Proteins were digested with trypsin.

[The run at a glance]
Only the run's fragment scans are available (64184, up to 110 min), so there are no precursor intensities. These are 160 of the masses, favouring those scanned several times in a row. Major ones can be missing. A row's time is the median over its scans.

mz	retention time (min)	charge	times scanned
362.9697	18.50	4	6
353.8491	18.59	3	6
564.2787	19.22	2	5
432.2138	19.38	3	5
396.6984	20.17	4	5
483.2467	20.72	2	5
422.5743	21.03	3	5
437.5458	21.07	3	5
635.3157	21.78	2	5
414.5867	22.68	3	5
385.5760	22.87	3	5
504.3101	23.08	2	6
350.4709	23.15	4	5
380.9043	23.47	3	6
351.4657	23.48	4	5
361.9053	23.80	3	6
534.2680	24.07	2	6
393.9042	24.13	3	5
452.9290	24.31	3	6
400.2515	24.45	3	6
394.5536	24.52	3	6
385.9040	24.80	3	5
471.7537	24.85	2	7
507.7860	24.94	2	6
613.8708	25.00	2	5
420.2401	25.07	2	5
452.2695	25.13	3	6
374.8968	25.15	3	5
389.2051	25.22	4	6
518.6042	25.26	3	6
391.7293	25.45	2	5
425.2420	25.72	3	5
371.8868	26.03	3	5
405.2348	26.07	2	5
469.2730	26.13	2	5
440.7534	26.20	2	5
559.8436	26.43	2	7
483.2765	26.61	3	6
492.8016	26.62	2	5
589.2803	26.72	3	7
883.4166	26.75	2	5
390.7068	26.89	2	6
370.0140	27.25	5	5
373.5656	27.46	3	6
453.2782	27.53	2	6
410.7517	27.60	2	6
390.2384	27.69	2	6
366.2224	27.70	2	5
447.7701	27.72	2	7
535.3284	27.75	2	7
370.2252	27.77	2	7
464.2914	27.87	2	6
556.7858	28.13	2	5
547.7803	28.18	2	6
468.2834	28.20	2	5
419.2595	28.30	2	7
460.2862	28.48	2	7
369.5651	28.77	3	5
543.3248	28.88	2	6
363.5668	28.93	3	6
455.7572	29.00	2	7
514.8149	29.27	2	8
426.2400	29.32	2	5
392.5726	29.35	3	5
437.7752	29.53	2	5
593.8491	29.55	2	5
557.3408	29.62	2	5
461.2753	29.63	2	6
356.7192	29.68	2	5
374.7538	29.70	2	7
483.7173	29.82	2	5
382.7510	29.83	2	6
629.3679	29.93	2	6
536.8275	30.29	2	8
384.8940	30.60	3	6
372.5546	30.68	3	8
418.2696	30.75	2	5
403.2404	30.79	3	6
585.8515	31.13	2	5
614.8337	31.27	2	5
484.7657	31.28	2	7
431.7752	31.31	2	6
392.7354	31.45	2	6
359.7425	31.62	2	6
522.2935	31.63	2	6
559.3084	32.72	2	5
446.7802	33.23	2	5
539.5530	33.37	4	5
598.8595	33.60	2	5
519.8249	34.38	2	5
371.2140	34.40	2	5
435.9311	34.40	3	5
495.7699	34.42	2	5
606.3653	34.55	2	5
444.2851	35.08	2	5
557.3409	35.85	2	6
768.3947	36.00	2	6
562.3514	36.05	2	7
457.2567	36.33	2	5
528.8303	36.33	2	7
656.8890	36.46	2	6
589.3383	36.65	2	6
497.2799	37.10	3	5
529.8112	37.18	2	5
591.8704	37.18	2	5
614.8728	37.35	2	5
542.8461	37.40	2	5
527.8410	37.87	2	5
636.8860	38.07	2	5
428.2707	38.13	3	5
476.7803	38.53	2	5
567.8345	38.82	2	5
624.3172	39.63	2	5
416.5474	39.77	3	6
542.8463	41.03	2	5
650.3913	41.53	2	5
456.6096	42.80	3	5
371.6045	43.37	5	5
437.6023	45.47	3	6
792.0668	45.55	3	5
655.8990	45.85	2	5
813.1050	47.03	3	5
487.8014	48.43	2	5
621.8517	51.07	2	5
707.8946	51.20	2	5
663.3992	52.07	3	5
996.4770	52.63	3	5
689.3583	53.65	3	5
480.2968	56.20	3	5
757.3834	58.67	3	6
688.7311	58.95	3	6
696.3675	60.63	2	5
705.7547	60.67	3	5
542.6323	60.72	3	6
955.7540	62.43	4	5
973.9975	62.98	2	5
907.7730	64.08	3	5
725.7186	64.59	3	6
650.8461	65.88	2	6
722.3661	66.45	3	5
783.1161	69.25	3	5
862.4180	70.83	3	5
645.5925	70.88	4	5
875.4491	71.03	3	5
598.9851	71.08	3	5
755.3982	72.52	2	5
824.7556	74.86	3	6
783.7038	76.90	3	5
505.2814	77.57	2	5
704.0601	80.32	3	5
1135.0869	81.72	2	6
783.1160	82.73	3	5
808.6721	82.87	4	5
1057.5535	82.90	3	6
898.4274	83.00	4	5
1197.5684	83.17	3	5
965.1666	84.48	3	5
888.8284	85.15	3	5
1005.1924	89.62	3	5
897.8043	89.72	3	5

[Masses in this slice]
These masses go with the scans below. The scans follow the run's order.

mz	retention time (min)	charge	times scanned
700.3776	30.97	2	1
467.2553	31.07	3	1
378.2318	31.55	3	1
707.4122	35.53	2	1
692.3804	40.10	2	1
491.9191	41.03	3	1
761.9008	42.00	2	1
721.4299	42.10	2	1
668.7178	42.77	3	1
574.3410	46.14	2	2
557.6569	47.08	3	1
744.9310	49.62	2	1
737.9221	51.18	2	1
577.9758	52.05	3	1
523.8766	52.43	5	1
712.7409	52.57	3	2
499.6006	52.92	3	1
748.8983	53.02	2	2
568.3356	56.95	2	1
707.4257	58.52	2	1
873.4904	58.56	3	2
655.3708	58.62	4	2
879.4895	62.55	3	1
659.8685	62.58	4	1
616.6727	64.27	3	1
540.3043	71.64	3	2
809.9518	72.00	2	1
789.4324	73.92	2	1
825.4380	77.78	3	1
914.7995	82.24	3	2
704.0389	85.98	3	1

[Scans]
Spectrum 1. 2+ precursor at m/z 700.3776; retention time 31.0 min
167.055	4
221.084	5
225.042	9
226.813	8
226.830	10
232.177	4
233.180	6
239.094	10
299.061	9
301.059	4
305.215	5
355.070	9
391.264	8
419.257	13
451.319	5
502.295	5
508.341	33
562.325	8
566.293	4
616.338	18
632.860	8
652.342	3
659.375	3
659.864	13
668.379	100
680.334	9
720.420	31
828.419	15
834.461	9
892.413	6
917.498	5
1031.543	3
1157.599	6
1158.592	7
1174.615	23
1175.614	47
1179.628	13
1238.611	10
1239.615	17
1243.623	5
Explained peaks: tag ion 305.215, a1 391.264, b1 419.257, y1 451.319, b2-64 502.295, y2 508.341, b2 566.293, b3-64 616.338, a3 652.342, p-64^2+ 668.379, b3 680.334, y4 720.420, b5-64 828.419, y5 834.461, b5 892.413, y6-64 917.498
Sequences that fit:
1) (tmtpro)-NM(ox)NPDGK(tmtpro)	99%

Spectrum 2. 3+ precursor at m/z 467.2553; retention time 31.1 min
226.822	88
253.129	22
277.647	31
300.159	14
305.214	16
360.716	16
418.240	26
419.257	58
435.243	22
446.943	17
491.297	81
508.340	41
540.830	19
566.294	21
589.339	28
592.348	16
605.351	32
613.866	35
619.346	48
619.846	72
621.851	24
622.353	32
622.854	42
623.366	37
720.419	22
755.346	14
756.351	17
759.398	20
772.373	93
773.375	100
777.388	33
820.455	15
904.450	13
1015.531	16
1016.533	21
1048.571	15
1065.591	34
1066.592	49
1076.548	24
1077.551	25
Same neutral mass as scan 1, in a different charge state and at about the same time. The peaks in common include that scan's b1, b2, y2 and y4.
Explained peaks: tag ion 305.214, y4^2+ 360.716, b1 419.257, y2 508.340, b2 566.294, y3-18 605.351, y3 623.366, y4 720.419, b4 777.388
Sequences that fit:
1) (tmtpro)-NM(ox)NPDGK(tmtpro)	99%

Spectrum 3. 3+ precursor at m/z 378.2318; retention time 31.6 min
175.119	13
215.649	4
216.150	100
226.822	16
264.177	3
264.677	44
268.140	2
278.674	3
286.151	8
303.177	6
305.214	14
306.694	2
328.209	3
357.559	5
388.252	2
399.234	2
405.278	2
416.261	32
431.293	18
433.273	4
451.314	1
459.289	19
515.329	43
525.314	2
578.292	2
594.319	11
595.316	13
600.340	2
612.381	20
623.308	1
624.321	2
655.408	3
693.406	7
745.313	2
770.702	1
Explained peaks: no ion series assigned
Sequences that fit: unidentified

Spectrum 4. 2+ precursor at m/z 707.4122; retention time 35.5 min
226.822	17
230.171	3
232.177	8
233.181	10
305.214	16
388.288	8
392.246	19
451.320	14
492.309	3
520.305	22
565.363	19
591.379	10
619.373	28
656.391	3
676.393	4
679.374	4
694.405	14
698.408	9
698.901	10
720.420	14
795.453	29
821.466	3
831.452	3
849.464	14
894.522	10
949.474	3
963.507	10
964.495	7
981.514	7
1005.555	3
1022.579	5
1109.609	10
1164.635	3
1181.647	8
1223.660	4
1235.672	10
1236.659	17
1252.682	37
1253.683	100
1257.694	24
Explained peaks: tag ion 305.214, b1 392.246, y1 451.320, a2 492.309, b2 520.305, y2 565.363, a3 591.379, b3 619.373, y3-18 676.393, y3 694.405, p-18^2+ 698.408, p-17^2+ 698.901, b4 720.420, y4 795.453, a5 821.466, b5-18 831.452, b5 849.464, y5 894.522, b6 963.507, y6-17 1005.555, y6 1022.579
Sequences that fit:
1) (tmtpro)-SQVTENK(tmtpro)	99%

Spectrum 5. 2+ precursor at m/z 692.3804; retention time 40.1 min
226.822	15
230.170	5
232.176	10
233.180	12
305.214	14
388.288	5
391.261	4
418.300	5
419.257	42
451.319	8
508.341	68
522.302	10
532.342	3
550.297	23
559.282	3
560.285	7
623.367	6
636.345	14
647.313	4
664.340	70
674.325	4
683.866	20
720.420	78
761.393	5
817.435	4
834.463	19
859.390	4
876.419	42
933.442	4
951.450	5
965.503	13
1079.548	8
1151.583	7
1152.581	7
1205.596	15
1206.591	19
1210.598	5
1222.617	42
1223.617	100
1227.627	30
Compared with scan 1, the neutral mass is about 15.99 Da lighter. Shared peaks include scan 1's b1, y1, y2, y4 and y5. Moved by the same mass: that scan's b2 to 550.297, b3 to 664.340, b5 to 876.419.
Explained peaks: tag ion 305.214, a1 391.261, b1 419.257, y1 451.319, y2 508.341, a2 522.302, b2 550.297, y3 623.367, a3 636.345, b3-17 647.313, b3 664.340, p-17^2+ 683.866, y4 720.420, b4 761.393, y5-17 817.435, y5 834.463, b5-17 859.390, b5 876.419, b6 933.442, y6 965.503
Sequences that fit:
1) (tmtpro)-NMNPDGK(tmtpro)	99%

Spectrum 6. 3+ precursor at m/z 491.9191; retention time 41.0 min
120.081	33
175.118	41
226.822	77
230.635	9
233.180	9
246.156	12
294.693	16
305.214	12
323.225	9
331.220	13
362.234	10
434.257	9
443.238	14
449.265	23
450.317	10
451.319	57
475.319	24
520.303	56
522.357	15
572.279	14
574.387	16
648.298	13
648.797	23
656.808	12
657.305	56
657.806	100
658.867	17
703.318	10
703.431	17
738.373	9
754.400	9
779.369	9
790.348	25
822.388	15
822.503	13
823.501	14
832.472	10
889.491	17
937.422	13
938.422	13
Explained peaks: immonium F 120.081, y1 175.118, y3^2+ 230.635, tag ion 305.214, y2 331.220, b1 362.234, y3-17 443.238, b2 449.265, b3 520.303, y4-17 572.279, y5-17 703.318, b5 754.400, y6-17 790.348, y7-17 937.422, y7-17 13C 938.422
Sequences that fit:
1) (tmtpro)-GSAFSMEERR	99%

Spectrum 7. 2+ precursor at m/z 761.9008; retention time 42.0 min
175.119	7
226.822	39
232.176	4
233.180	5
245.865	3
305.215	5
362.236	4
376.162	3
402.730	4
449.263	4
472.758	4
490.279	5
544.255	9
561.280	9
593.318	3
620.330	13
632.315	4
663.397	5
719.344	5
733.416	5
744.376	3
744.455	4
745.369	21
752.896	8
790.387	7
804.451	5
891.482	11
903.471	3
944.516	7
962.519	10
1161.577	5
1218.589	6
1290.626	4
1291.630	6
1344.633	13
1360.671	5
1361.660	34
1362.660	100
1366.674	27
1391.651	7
Explained peaks: y1 175.119, tag ion 305.215, b1 362.236, y3-17 376.162, b2 449.263, y5-17 544.255, y5 561.280, b4 620.330, y6 632.315, y7 719.344, b5 733.416, p-18^2+ 752.896, y8 790.387, b6 804.451, b7 891.482, y9 903.471, b8-18 944.516, b8 962.519, y12 1161.577
Sequences that fit:
1) (tmtpro)-GSGNIASAPAMSR	99%

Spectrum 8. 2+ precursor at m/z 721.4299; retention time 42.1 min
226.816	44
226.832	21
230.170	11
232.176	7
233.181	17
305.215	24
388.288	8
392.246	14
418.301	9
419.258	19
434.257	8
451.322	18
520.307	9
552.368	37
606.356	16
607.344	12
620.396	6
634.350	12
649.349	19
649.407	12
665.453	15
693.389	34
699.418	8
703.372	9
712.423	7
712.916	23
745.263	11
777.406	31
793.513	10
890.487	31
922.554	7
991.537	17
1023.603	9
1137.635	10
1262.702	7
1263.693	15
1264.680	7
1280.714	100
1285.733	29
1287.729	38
Explained peaks: tag ion 305.215, b1 419.258, y1 451.322, b2 520.307, y2 552.368, b3 649.349, y3 665.453, p-18^2+ 712.423, p-17^2+ 712.916, b4 777.406, y4 793.513, b5 890.487, y5 922.554, b6 991.537, y6 1023.603
Sequences that fit:
1) (tmtpro)-NTQ(deam)QITK(tmtpro)	99%

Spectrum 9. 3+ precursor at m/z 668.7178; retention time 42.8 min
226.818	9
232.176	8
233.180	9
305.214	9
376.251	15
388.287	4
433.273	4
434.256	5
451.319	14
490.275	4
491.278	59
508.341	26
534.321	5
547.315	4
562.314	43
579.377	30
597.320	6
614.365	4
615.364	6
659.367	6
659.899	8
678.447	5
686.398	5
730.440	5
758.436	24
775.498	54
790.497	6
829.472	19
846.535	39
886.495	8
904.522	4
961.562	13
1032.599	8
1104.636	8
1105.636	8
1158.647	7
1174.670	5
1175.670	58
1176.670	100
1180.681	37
Explained peaks: no ion series assigned
Sequences that fit: unidentified
Seems to contain ions of: (tmtpro)-ADAPVAGK(tmtpro) [z=2] - y1 451.319, b2 491.278, y2 508.341, b3 562.314, y3 579.377, b4 659.367, y4 678.447, b5 758.436, y5 775.498, b6 829.472, y6 846.535, b7 886.495, y7 961.562

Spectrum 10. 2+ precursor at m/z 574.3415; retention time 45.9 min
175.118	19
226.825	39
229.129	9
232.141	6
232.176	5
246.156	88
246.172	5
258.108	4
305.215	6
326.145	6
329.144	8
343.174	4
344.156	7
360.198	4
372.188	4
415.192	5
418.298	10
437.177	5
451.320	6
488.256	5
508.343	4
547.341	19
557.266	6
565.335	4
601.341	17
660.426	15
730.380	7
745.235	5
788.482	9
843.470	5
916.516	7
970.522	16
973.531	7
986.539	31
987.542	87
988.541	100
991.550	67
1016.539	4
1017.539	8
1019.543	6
Explained peaks: y1 175.118, y2 232.141, tag ion 305.215, y3-17 343.174, y3 360.198, b1 418.298, y4 488.256, b2 547.341, p-18^2+ 565.335, y5 601.341, b3 660.426, y6 730.380, b4 788.482
Sequences that fit:
1) (tmtpro)-IELQQGR	99%

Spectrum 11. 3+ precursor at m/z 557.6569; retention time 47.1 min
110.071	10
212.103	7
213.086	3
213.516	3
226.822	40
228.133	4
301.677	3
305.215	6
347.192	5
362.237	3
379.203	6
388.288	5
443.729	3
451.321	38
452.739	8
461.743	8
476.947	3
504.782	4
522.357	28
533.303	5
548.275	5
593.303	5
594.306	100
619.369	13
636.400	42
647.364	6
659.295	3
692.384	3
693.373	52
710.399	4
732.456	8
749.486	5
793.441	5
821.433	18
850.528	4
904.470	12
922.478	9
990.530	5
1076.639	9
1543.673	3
Explained peaks: int. VQ 228.133, tag ion 305.215, y1 451.321, y2 522.357, b3 594.306, y3-17 619.369, y3 636.400, b4 693.373, y4-17 732.456, y4 749.486, a5 793.441, b5 821.433, y5 850.528, b6-18 904.470, b6 922.478
Sequences that fit:
1) (tmtpro)-SSDVQTLNAK(tmtpro)	99%

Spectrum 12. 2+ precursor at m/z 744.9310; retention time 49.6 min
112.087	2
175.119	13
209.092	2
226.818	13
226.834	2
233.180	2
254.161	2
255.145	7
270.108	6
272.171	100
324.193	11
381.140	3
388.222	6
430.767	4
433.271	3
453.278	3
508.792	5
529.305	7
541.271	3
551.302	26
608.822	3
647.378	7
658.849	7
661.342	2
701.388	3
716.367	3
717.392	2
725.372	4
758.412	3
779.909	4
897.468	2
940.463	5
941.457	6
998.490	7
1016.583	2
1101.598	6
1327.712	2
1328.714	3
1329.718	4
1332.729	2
Explained peaks: b1 433.271
Sequences that fit:
1) (tmtpro)-QAIYEEK(tmtpro)	60%

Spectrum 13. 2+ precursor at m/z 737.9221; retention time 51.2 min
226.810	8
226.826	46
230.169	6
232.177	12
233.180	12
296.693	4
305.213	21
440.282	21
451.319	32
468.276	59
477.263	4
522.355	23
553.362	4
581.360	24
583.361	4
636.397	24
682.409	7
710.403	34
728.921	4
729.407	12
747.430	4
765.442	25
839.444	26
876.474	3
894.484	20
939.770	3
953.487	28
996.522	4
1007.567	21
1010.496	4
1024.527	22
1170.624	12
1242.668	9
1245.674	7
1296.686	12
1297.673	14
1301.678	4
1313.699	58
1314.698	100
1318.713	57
Explained peaks: tag ion 305.213, a1 440.282, y1 451.319, b1 468.276, y2 522.355, a2 553.362, b2 581.360, y3 636.397, a3 682.409, b3 710.403, p-18^2+ 728.921, p-17^2+ 729.407, y4-18 747.430, y4 765.442, b4 839.444, y5-18 876.474, y5 894.484, b5 953.487, y6 1007.567, b6 1024.527
Sequences that fit:
1) (tmtpro)-YLEENAK(tmtpro)	99%

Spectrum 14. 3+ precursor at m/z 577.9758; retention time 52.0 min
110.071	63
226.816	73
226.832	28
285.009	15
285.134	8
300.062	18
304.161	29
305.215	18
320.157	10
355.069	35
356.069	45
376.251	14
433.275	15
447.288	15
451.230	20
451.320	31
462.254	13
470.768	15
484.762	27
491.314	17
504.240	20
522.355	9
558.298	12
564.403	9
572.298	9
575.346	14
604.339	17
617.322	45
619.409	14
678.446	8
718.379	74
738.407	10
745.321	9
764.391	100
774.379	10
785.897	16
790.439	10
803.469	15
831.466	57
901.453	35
Explained peaks: immonium H 110.071, int. HF 285.134, y2 304.161, tag ion 305.215, b1 433.275, y7^2+ 451.230, b6^2+ 484.762, y4 504.240, b7^2+ 558.298, p-17^3+ 572.298, b3 604.339, y5 617.322, b4 718.379, y6 764.391, a5 803.469, b5 831.466, y7 901.453
Sequences that fit:
1) (tmtpro)-QNGNLHFLAEER	99%

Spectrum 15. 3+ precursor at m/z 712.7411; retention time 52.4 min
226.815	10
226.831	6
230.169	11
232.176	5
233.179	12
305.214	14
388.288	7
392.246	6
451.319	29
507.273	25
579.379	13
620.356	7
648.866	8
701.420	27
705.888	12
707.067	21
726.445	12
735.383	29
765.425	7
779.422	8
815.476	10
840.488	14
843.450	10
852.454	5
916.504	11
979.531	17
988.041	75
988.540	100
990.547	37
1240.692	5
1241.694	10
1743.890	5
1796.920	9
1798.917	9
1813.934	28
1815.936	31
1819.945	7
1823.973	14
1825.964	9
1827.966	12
Explained peaks: tag ion 305.214, b1 392.246, y1 451.319, b2 507.273, y2 579.379, b3 620.356, b6^2+ 648.866, y6^2+ 701.420, b7^2+ 705.888, p-17^3+ 707.067, y3 726.445, b4 735.383, b8^2+ 779.422, y8^2+ 815.476, y4 840.488, b9^2+ 843.450
Sequences that fit:
1) (tmtpro)-SDIDK(tmtpro)ENFQK(tmtpro)	99%

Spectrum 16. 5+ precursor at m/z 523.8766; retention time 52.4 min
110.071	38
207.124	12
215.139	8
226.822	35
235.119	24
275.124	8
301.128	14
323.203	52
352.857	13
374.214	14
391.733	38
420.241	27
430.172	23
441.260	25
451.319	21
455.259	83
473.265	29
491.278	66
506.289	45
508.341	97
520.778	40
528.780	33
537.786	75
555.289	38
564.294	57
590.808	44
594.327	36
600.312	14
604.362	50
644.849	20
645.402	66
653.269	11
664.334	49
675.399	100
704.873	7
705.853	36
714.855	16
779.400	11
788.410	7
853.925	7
Explained peaks: immonium H 110.071, int. PH-28 207.124, int. TL 215.139, int. PH 235.119, int. HH 275.124, int. YH 301.128, y3^2+ 323.203, y4^2+ 391.733, b1 420.241, int. EYH 430.172, y1 451.319, b6^2+ 455.259, y5^2+ 473.265, b2 491.278, y2 508.341, b7^2+ 520.778, y6-18^2+ 528.780, y6^2+ 537.786, b8-18^2+ 555.289, b8^2+ 564.294, b9-18^2+ 590.808, y7^2+ 594.327, b3 604.362, y8^2+ 644.849, y3 645.402, int. PHMSAE 653.269, b10^2+ 664.334, b4 675.399, b11-18^2+ 705.853, b11^2+ 714.855, y11-18^2+ 779.400, y11^2+ 788.410, y12^2+ 853.925
Sequences that fit:
1) (tmtpro)-DALAPHMSAETLEYHHGK(tmtpro)	99%

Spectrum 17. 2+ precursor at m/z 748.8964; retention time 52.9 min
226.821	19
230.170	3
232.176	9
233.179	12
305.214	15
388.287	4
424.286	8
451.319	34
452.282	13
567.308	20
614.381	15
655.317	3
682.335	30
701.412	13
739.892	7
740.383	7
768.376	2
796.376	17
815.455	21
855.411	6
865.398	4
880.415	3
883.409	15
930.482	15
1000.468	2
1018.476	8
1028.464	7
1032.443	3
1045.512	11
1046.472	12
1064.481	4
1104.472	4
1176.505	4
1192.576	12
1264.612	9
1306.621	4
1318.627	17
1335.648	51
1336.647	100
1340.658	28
Explained peaks: tag ion 305.214, a1 424.286, y1 451.319, b1 452.282, b2 567.308, y2 614.381, b3 682.335, y3 701.412, p-18^2+ 739.892, p-17^2+ 740.383, b4 796.376, y4 815.455, a5 855.411, b5-18 865.398, b5 883.409, y5 930.482, a6 1018.476, b6-18 1028.464, y6 1045.512, b6 1046.472
Sequences that fit:
1) (tmtpro)-FDDNSYK(tmtpro)	99%

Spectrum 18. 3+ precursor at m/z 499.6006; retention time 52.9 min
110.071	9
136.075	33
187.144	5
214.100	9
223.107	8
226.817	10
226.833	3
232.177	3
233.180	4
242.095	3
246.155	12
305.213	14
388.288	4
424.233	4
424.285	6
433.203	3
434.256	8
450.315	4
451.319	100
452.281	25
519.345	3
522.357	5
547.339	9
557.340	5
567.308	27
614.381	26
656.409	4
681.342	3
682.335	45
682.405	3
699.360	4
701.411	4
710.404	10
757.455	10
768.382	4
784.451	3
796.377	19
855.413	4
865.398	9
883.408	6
The same neutral mass as scan 17, at another charge and at about the same time. The peaks in common include that scan's b1, b2, b3, b4, b5, y1, y2 and y3.
Explained peaks: immonium Y 136.075, tag ion 305.213, a1 424.285, y1 451.319, b1 452.281, b2 567.308, y2 614.381, b3 682.335, y3 701.411, a4 768.382, b4 796.377, a5 855.413, b5-18 865.398, b5 883.408
Sequences that fit:
1) (tmtpro)-FDDNSYK(tmtpro)	99%

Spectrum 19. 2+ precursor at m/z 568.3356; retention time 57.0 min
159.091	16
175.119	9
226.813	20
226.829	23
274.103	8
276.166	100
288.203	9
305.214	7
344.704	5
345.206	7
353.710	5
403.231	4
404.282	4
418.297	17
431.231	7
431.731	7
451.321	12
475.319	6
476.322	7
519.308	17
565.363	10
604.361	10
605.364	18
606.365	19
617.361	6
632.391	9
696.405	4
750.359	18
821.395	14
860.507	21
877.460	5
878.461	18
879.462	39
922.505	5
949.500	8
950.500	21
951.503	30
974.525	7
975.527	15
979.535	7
Explained peaks: y1 175.119, y2 276.166, tag ion 305.214, b1 404.282, b2 519.308, y5 617.361, b3 632.391, b5 860.507
Sequences that fit:
1) (tmtpro)-VDLIN(deam)TR	98%

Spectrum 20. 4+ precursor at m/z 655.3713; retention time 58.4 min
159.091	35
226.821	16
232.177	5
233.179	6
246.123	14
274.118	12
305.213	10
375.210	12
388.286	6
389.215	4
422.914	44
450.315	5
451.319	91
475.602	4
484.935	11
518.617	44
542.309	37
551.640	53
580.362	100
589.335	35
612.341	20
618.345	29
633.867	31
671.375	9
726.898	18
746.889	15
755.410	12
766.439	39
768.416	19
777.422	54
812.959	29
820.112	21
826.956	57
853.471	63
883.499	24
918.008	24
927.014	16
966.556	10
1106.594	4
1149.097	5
Explained peaks: immonium W 159.091, int. SW-28 246.123, int. SW 274.118, tag ion 305.213, y3-17^2+ 375.210, b5^3+ 422.914, y1 451.319, b7^3+ 484.935, b8^3+ 518.617, b9^3+ 551.640, y2 580.362, b10^3+ 589.335, b11^3+ 618.345, b5^2+ 633.867, b7^2+ 726.898, y3 766.439, b8-18^2+ 768.416, b8^2+ 777.422, b9^2+ 826.956, y4 853.471, b10^2+ 883.499, b11-18^2+ 918.008, b11^2+ 927.014, y5 966.556
Sequences that fit:
1) (tmtpro)-REEK(tmtpro)DGETVISWEK(tmtpro)	99%

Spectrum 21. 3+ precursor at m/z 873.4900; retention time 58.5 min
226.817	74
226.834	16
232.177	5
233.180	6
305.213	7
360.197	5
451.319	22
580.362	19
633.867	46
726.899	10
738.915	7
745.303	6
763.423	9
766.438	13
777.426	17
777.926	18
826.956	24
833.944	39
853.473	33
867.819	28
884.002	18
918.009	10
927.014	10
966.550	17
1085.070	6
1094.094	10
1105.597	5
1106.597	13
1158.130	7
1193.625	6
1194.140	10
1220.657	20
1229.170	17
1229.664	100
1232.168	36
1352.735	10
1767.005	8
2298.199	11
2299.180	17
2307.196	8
The same neutral mass as scan 20, at another charge and at about the same time. Recurring here: that scan's b8^2+, b9^2+, b11^2+, y1, y2, y3, y4 and y5.
Explained peaks: tag ion 305.213, y1 451.319, y2 580.362, b5^2+ 633.867, b7^2+ 726.899, y3 766.438, b8^2+ 777.426, b8^2+ 13C 777.926, b9^2+ 826.956, y4 853.473, p-17^3+ 867.819, b11-18^2+ 918.009, b11^2+ 927.014, y5 966.550, y9 1352.735
Sequences that fit:
1) (tmtpro)-REEK(tmtpro)DGETVISWEK(tmtpro)	99%

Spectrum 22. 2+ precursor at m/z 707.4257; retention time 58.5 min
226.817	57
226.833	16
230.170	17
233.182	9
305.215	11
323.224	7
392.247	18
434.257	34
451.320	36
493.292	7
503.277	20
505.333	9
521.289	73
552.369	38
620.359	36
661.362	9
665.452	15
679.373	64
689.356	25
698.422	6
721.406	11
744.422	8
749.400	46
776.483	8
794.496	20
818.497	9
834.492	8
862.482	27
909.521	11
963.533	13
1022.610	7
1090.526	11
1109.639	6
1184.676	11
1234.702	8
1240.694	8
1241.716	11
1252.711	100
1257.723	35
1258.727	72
Explained peaks: tag ion 305.215, b1 392.247, y1 451.320, b2 505.333, y2 552.369, b3 620.359, y3 665.452, p-18^2+ 698.422, a4 721.406, b4 749.400, y4-18 776.483, y4 794.496, a5 834.492, b5 862.482, y5 909.521, b6 963.533, y6 1022.610
Sequences that fit:
1) (tmtpro)-SLDEITK(tmtpro)	99%

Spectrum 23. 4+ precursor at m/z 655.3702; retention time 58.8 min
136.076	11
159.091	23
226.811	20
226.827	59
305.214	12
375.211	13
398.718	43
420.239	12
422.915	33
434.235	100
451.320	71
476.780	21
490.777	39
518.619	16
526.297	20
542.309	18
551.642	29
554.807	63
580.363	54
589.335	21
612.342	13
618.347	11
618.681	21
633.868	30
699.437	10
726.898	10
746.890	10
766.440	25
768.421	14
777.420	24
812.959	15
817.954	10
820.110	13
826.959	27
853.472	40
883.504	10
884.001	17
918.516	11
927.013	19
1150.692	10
The same neutral mass as scan 21, at another charge and at about the same time. Shared peaks include that scan's b7^2+, b8^2+, b9^2+, b11^2+, y1, y2, y3 and y4.
Explained peaks: immonium W 159.091, tag ion 305.214, y3-17^2+ 375.211, b5^3+ 422.915, y1 451.320, b8^3+ 518.619, b9^3+ 551.642, y2 580.363, b10^3+ 589.335, b11^3+ 618.347, b11^3+ 13C 618.681, b5^2+ 633.868, b7^2+ 726.898, y3 766.440, b8-18^2+ 768.421, b8^2+ 777.420, b9-18^2+ 817.954, b9^2+ 826.959, y4 853.472, b10^2+ 883.504, b10^2+ 13C 884.001, b11^2+ 927.013
Sequences that fit:
1) (tmtpro)-REEK(tmtpro)DGETVISWEK(tmtpro)	99%

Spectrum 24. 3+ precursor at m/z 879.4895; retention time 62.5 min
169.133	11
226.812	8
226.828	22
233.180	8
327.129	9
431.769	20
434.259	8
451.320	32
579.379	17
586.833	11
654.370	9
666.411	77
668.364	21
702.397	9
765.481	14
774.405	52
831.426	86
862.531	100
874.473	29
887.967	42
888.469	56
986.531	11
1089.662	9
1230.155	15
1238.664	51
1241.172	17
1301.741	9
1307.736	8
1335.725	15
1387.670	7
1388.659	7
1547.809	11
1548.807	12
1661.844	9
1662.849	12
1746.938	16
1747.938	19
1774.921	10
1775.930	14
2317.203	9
Explained peaks: int. PDN 327.129, y5^2+ 431.769, b1 434.259, y1 451.320, y2 579.379, b8^2+ 586.833, y3 666.411, b9^2+ 668.364, y4 765.481, b11^2+ 774.405, b12^2+ 831.426, y5 862.531, b13^2+ 887.967, b13^2+ 13C 888.469, y7 1089.662, y9 1301.741, a9 1307.736, b9 1335.725, b11 1547.809, b11 13C 1548.807, b12 1661.844, b12 13C 1662.849, a13 1746.938, a13 13C 1747.938, b13 1774.921, b13 13C 1775.930
Sequences that fit:
1) (tmtpro)-EAARPEITYPDNLPVSQK(tmtpro)	99%

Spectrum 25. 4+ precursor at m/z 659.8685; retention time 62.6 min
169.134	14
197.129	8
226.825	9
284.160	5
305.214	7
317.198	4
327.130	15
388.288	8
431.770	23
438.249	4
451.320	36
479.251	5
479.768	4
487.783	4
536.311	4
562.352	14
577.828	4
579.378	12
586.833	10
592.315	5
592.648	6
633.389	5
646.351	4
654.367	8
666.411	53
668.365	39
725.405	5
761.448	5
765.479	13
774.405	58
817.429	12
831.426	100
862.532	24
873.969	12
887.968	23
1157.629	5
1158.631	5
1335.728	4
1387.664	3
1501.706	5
The same neutral mass as scan 24, in a different charge state and at about the same time. Recurring here: that scan's b12^2+, b13^2+, y1, y2, y3, y4, y5 and y5^2+.
Explained peaks: int. PV-28 169.134, int. PV 197.129, int. PVS 284.160, tag ion 305.214, int. PDN 327.130, y5^2+ 431.770, y1 451.320, b6^2+ 479.768, b7^2+ 536.311, y2-17 562.352, b8-18^2+ 577.828, y2 579.378, b8^2+ 586.833, y3 666.411, b9^2+ 668.365, y4 765.479, b11^2+ 774.405, b12^2+ 831.426, y5 862.532, b13^2+ 887.968, b9 1335.728
Sequences that fit:
1) (tmtpro)-EAARPEITYPDNLPVSQK(tmtpro)	99%

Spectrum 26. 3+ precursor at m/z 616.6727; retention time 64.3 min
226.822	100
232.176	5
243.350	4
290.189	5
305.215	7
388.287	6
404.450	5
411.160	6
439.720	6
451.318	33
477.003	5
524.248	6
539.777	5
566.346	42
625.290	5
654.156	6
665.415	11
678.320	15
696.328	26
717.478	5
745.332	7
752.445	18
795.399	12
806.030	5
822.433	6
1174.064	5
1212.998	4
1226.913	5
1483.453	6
Explained peaks: tag ion 305.215, b4 411.160, b9-18^2+ 439.720, y1 451.318, b5 524.248, b11-18^2+ 539.777, y2 566.346, b6 625.290, y3 665.415, b7-18 678.320, b7 696.328, y4 752.445, b8 795.399
Sequences that fit:
1) SHDALTAVTSLSVDK(tmtpro)	99%

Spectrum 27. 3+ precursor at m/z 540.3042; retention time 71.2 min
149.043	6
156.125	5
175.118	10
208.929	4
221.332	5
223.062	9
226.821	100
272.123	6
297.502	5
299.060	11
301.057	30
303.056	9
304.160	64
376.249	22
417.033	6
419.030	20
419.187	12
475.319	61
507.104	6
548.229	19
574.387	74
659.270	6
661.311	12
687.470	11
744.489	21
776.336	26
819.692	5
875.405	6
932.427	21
Explained peaks: y1 175.118, int. GVD 272.123, y2 304.160, b1 376.249, y3 419.187, b2 475.319, y4 548.229, b3 574.387, y5 661.311, b4 687.470, b5 744.489, y6 776.336, y7 875.405, y8 932.427
Sequences that fit:
1) (tmtpro)-AVVLGVDIEN(deam)ER	99%

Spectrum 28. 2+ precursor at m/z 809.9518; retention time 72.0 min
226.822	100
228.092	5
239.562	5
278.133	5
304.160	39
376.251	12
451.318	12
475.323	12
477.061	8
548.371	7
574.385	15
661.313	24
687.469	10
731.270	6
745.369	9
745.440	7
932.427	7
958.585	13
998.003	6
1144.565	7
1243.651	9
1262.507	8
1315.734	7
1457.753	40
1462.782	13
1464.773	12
Same neutral mass as scan 27, in a different charge state. Shared peaks include that scan's b1, b2, b3, b4, y2, y5 and y8.
Explained peaks: y2 304.160, b1 376.251, b2 475.323, b3 574.385, y5 661.313, b4 687.469, y8 932.427, b7 958.585, y11 1243.651, b10 1315.734
Sequences that fit:
1) (tmtpro)-AVVLGVDIEN(deam)ER	99%

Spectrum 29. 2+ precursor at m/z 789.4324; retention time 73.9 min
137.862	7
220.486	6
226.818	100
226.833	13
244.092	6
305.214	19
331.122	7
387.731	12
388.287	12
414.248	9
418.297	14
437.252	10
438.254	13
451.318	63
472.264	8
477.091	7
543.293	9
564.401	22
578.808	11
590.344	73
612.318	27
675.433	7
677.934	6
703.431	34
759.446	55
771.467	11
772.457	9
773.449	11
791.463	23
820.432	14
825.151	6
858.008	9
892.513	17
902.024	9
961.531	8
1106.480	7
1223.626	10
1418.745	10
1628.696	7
Explained peaks: no ion series assigned
Sequences that fit: no peptide assigned

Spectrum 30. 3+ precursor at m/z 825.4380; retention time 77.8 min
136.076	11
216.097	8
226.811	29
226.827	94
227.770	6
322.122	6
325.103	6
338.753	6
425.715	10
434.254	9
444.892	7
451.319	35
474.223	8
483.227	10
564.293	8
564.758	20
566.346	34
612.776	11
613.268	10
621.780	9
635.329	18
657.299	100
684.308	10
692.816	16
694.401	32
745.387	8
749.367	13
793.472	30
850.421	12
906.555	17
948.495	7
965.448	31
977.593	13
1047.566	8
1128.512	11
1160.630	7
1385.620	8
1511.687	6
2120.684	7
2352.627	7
Explained peaks: immonium Y 136.076, y1 451.319, b3 564.293, y2 566.346, b4 635.329, y3 694.401, b5 749.367, y4 793.472, b6 850.421, y5 906.555, b7 965.448, y6 977.593, b8 1128.512
Sequences that fit:
1) (tmtpro)-SGDANTDYNAAIALVQDK(tmtpro)	99%

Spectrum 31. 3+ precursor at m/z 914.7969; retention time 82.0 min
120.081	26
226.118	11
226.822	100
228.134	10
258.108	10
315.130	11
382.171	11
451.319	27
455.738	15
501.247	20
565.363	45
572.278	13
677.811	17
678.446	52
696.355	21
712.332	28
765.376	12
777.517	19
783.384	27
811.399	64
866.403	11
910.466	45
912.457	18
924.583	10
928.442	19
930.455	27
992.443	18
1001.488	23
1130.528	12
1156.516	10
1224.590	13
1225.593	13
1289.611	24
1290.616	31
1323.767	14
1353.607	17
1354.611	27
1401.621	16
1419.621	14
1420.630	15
Explained peaks: immonium F 120.081, int. PAG 226.118, y1 451.319, y2 565.363, y3 678.446, b3 696.355, b4-18 765.376, y4 777.517, b4 783.384, y5 924.583, b5 930.455, b6 1001.488, b7 1130.528, y10 1323.767, b10-18 1401.621, b10 1419.621, b10 13C 1420.630
Sequences that fit:
1) (tmtpro)-DFESFAEDSSPAGSSFVLNK(tmtpro)	99%

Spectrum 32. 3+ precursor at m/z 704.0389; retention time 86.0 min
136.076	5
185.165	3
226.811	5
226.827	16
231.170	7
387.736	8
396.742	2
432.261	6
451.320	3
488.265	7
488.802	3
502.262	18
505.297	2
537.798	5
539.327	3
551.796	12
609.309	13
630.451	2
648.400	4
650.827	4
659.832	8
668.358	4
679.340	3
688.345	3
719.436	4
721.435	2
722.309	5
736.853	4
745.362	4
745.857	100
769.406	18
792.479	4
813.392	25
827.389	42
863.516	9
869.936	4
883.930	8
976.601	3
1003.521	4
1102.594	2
Explained peaks: immonium Y 136.076, y2 231.170, b6^2+ 502.262, b2 505.297, b7^2+ 551.796, b8^2+ 609.309, b9-18^2+ 650.827, b9^2+ 659.832, b3 668.358, b10-18^2+ 679.340, b10^2+ 688.345, b11-18^2+ 736.853, b11^2+ 745.857, b4 769.406, b12^2+ 827.389, b13^2+ 883.930, b6 1003.521, b7 1102.594
Sequences that fit:
1) (tmtpro)-AEYTPHVDTGDYIIVL	99%

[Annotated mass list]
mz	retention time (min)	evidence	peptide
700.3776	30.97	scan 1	(tmtpro)-NM(ox)NPDGK(tmtpro)
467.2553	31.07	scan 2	(tmtpro)-NM(ox)NPDGK(tmtpro)
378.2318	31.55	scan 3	unassigned
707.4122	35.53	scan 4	(tmtpro)-SQVTENK(tmtpro)
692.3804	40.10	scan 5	(tmtpro)-NMNPDGK(tmtpro)
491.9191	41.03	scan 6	(tmtpro)-GSAFSMEERR
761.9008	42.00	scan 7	(tmtpro)-GSGNIASAPAMSR
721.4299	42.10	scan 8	(tmtpro)-NTQ(deam)QITK(tmtpro)
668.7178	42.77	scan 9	unassigned
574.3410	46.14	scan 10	(tmtpro)-IELQQGR
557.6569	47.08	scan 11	(tmtpro)-SSDVQTLNAK(tmtpro)
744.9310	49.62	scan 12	(tmtpro)-QAIYEEK(tmtpro) (uncertain)
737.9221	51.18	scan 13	(tmtpro)-YLEENAK(tmtpro)
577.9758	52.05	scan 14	(tmtpro)-QNGNLHFLAEER
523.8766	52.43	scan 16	(tmtpro)-DALAPHMSAETLEYHHGK(tmtpro)
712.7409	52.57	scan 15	(tmtpro)-SDIDK(tmtpro)ENFQK(tmtpro)
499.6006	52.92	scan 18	(tmtpro)-FDDNSYK(tmtpro)
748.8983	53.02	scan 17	(tmtpro)-FDDNSYK(tmtpro)
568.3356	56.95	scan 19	(tmtpro)-VDLIN(deam)TR
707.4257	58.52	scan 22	(tmtpro)-SLDEITK(tmtpro)
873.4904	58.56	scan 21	(tmtpro)-REEK(tmtpro)DGETVISWEK(tmtpro)
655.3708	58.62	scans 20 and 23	(tmtpro)-REEK(tmtpro)DGETVISWEK(tmtpro)
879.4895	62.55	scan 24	(tmtpro)-EAARPEITYPDNLPVSQK(tmtpro)
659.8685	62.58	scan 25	(tmtpro)-EAARPEITYPDNLPVSQK(tmtpro)
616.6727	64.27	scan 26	SHDALTAVTSLSVDK(tmtpro)
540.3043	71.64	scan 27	(tmtpro)-AVVLGVDIEN(deam)ER
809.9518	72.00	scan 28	(tmtpro)-AVVLGVDIEN(deam)ER
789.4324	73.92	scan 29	unassigned
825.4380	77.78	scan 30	(tmtpro)-SGDANTDYNAAIALVQDK(tmtpro)
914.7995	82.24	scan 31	(tmtpro)-DFESFAEDSSPAGSSFVLNK(tmtpro)
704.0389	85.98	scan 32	(tmtpro)-AEYTPHVDTGDYIIVL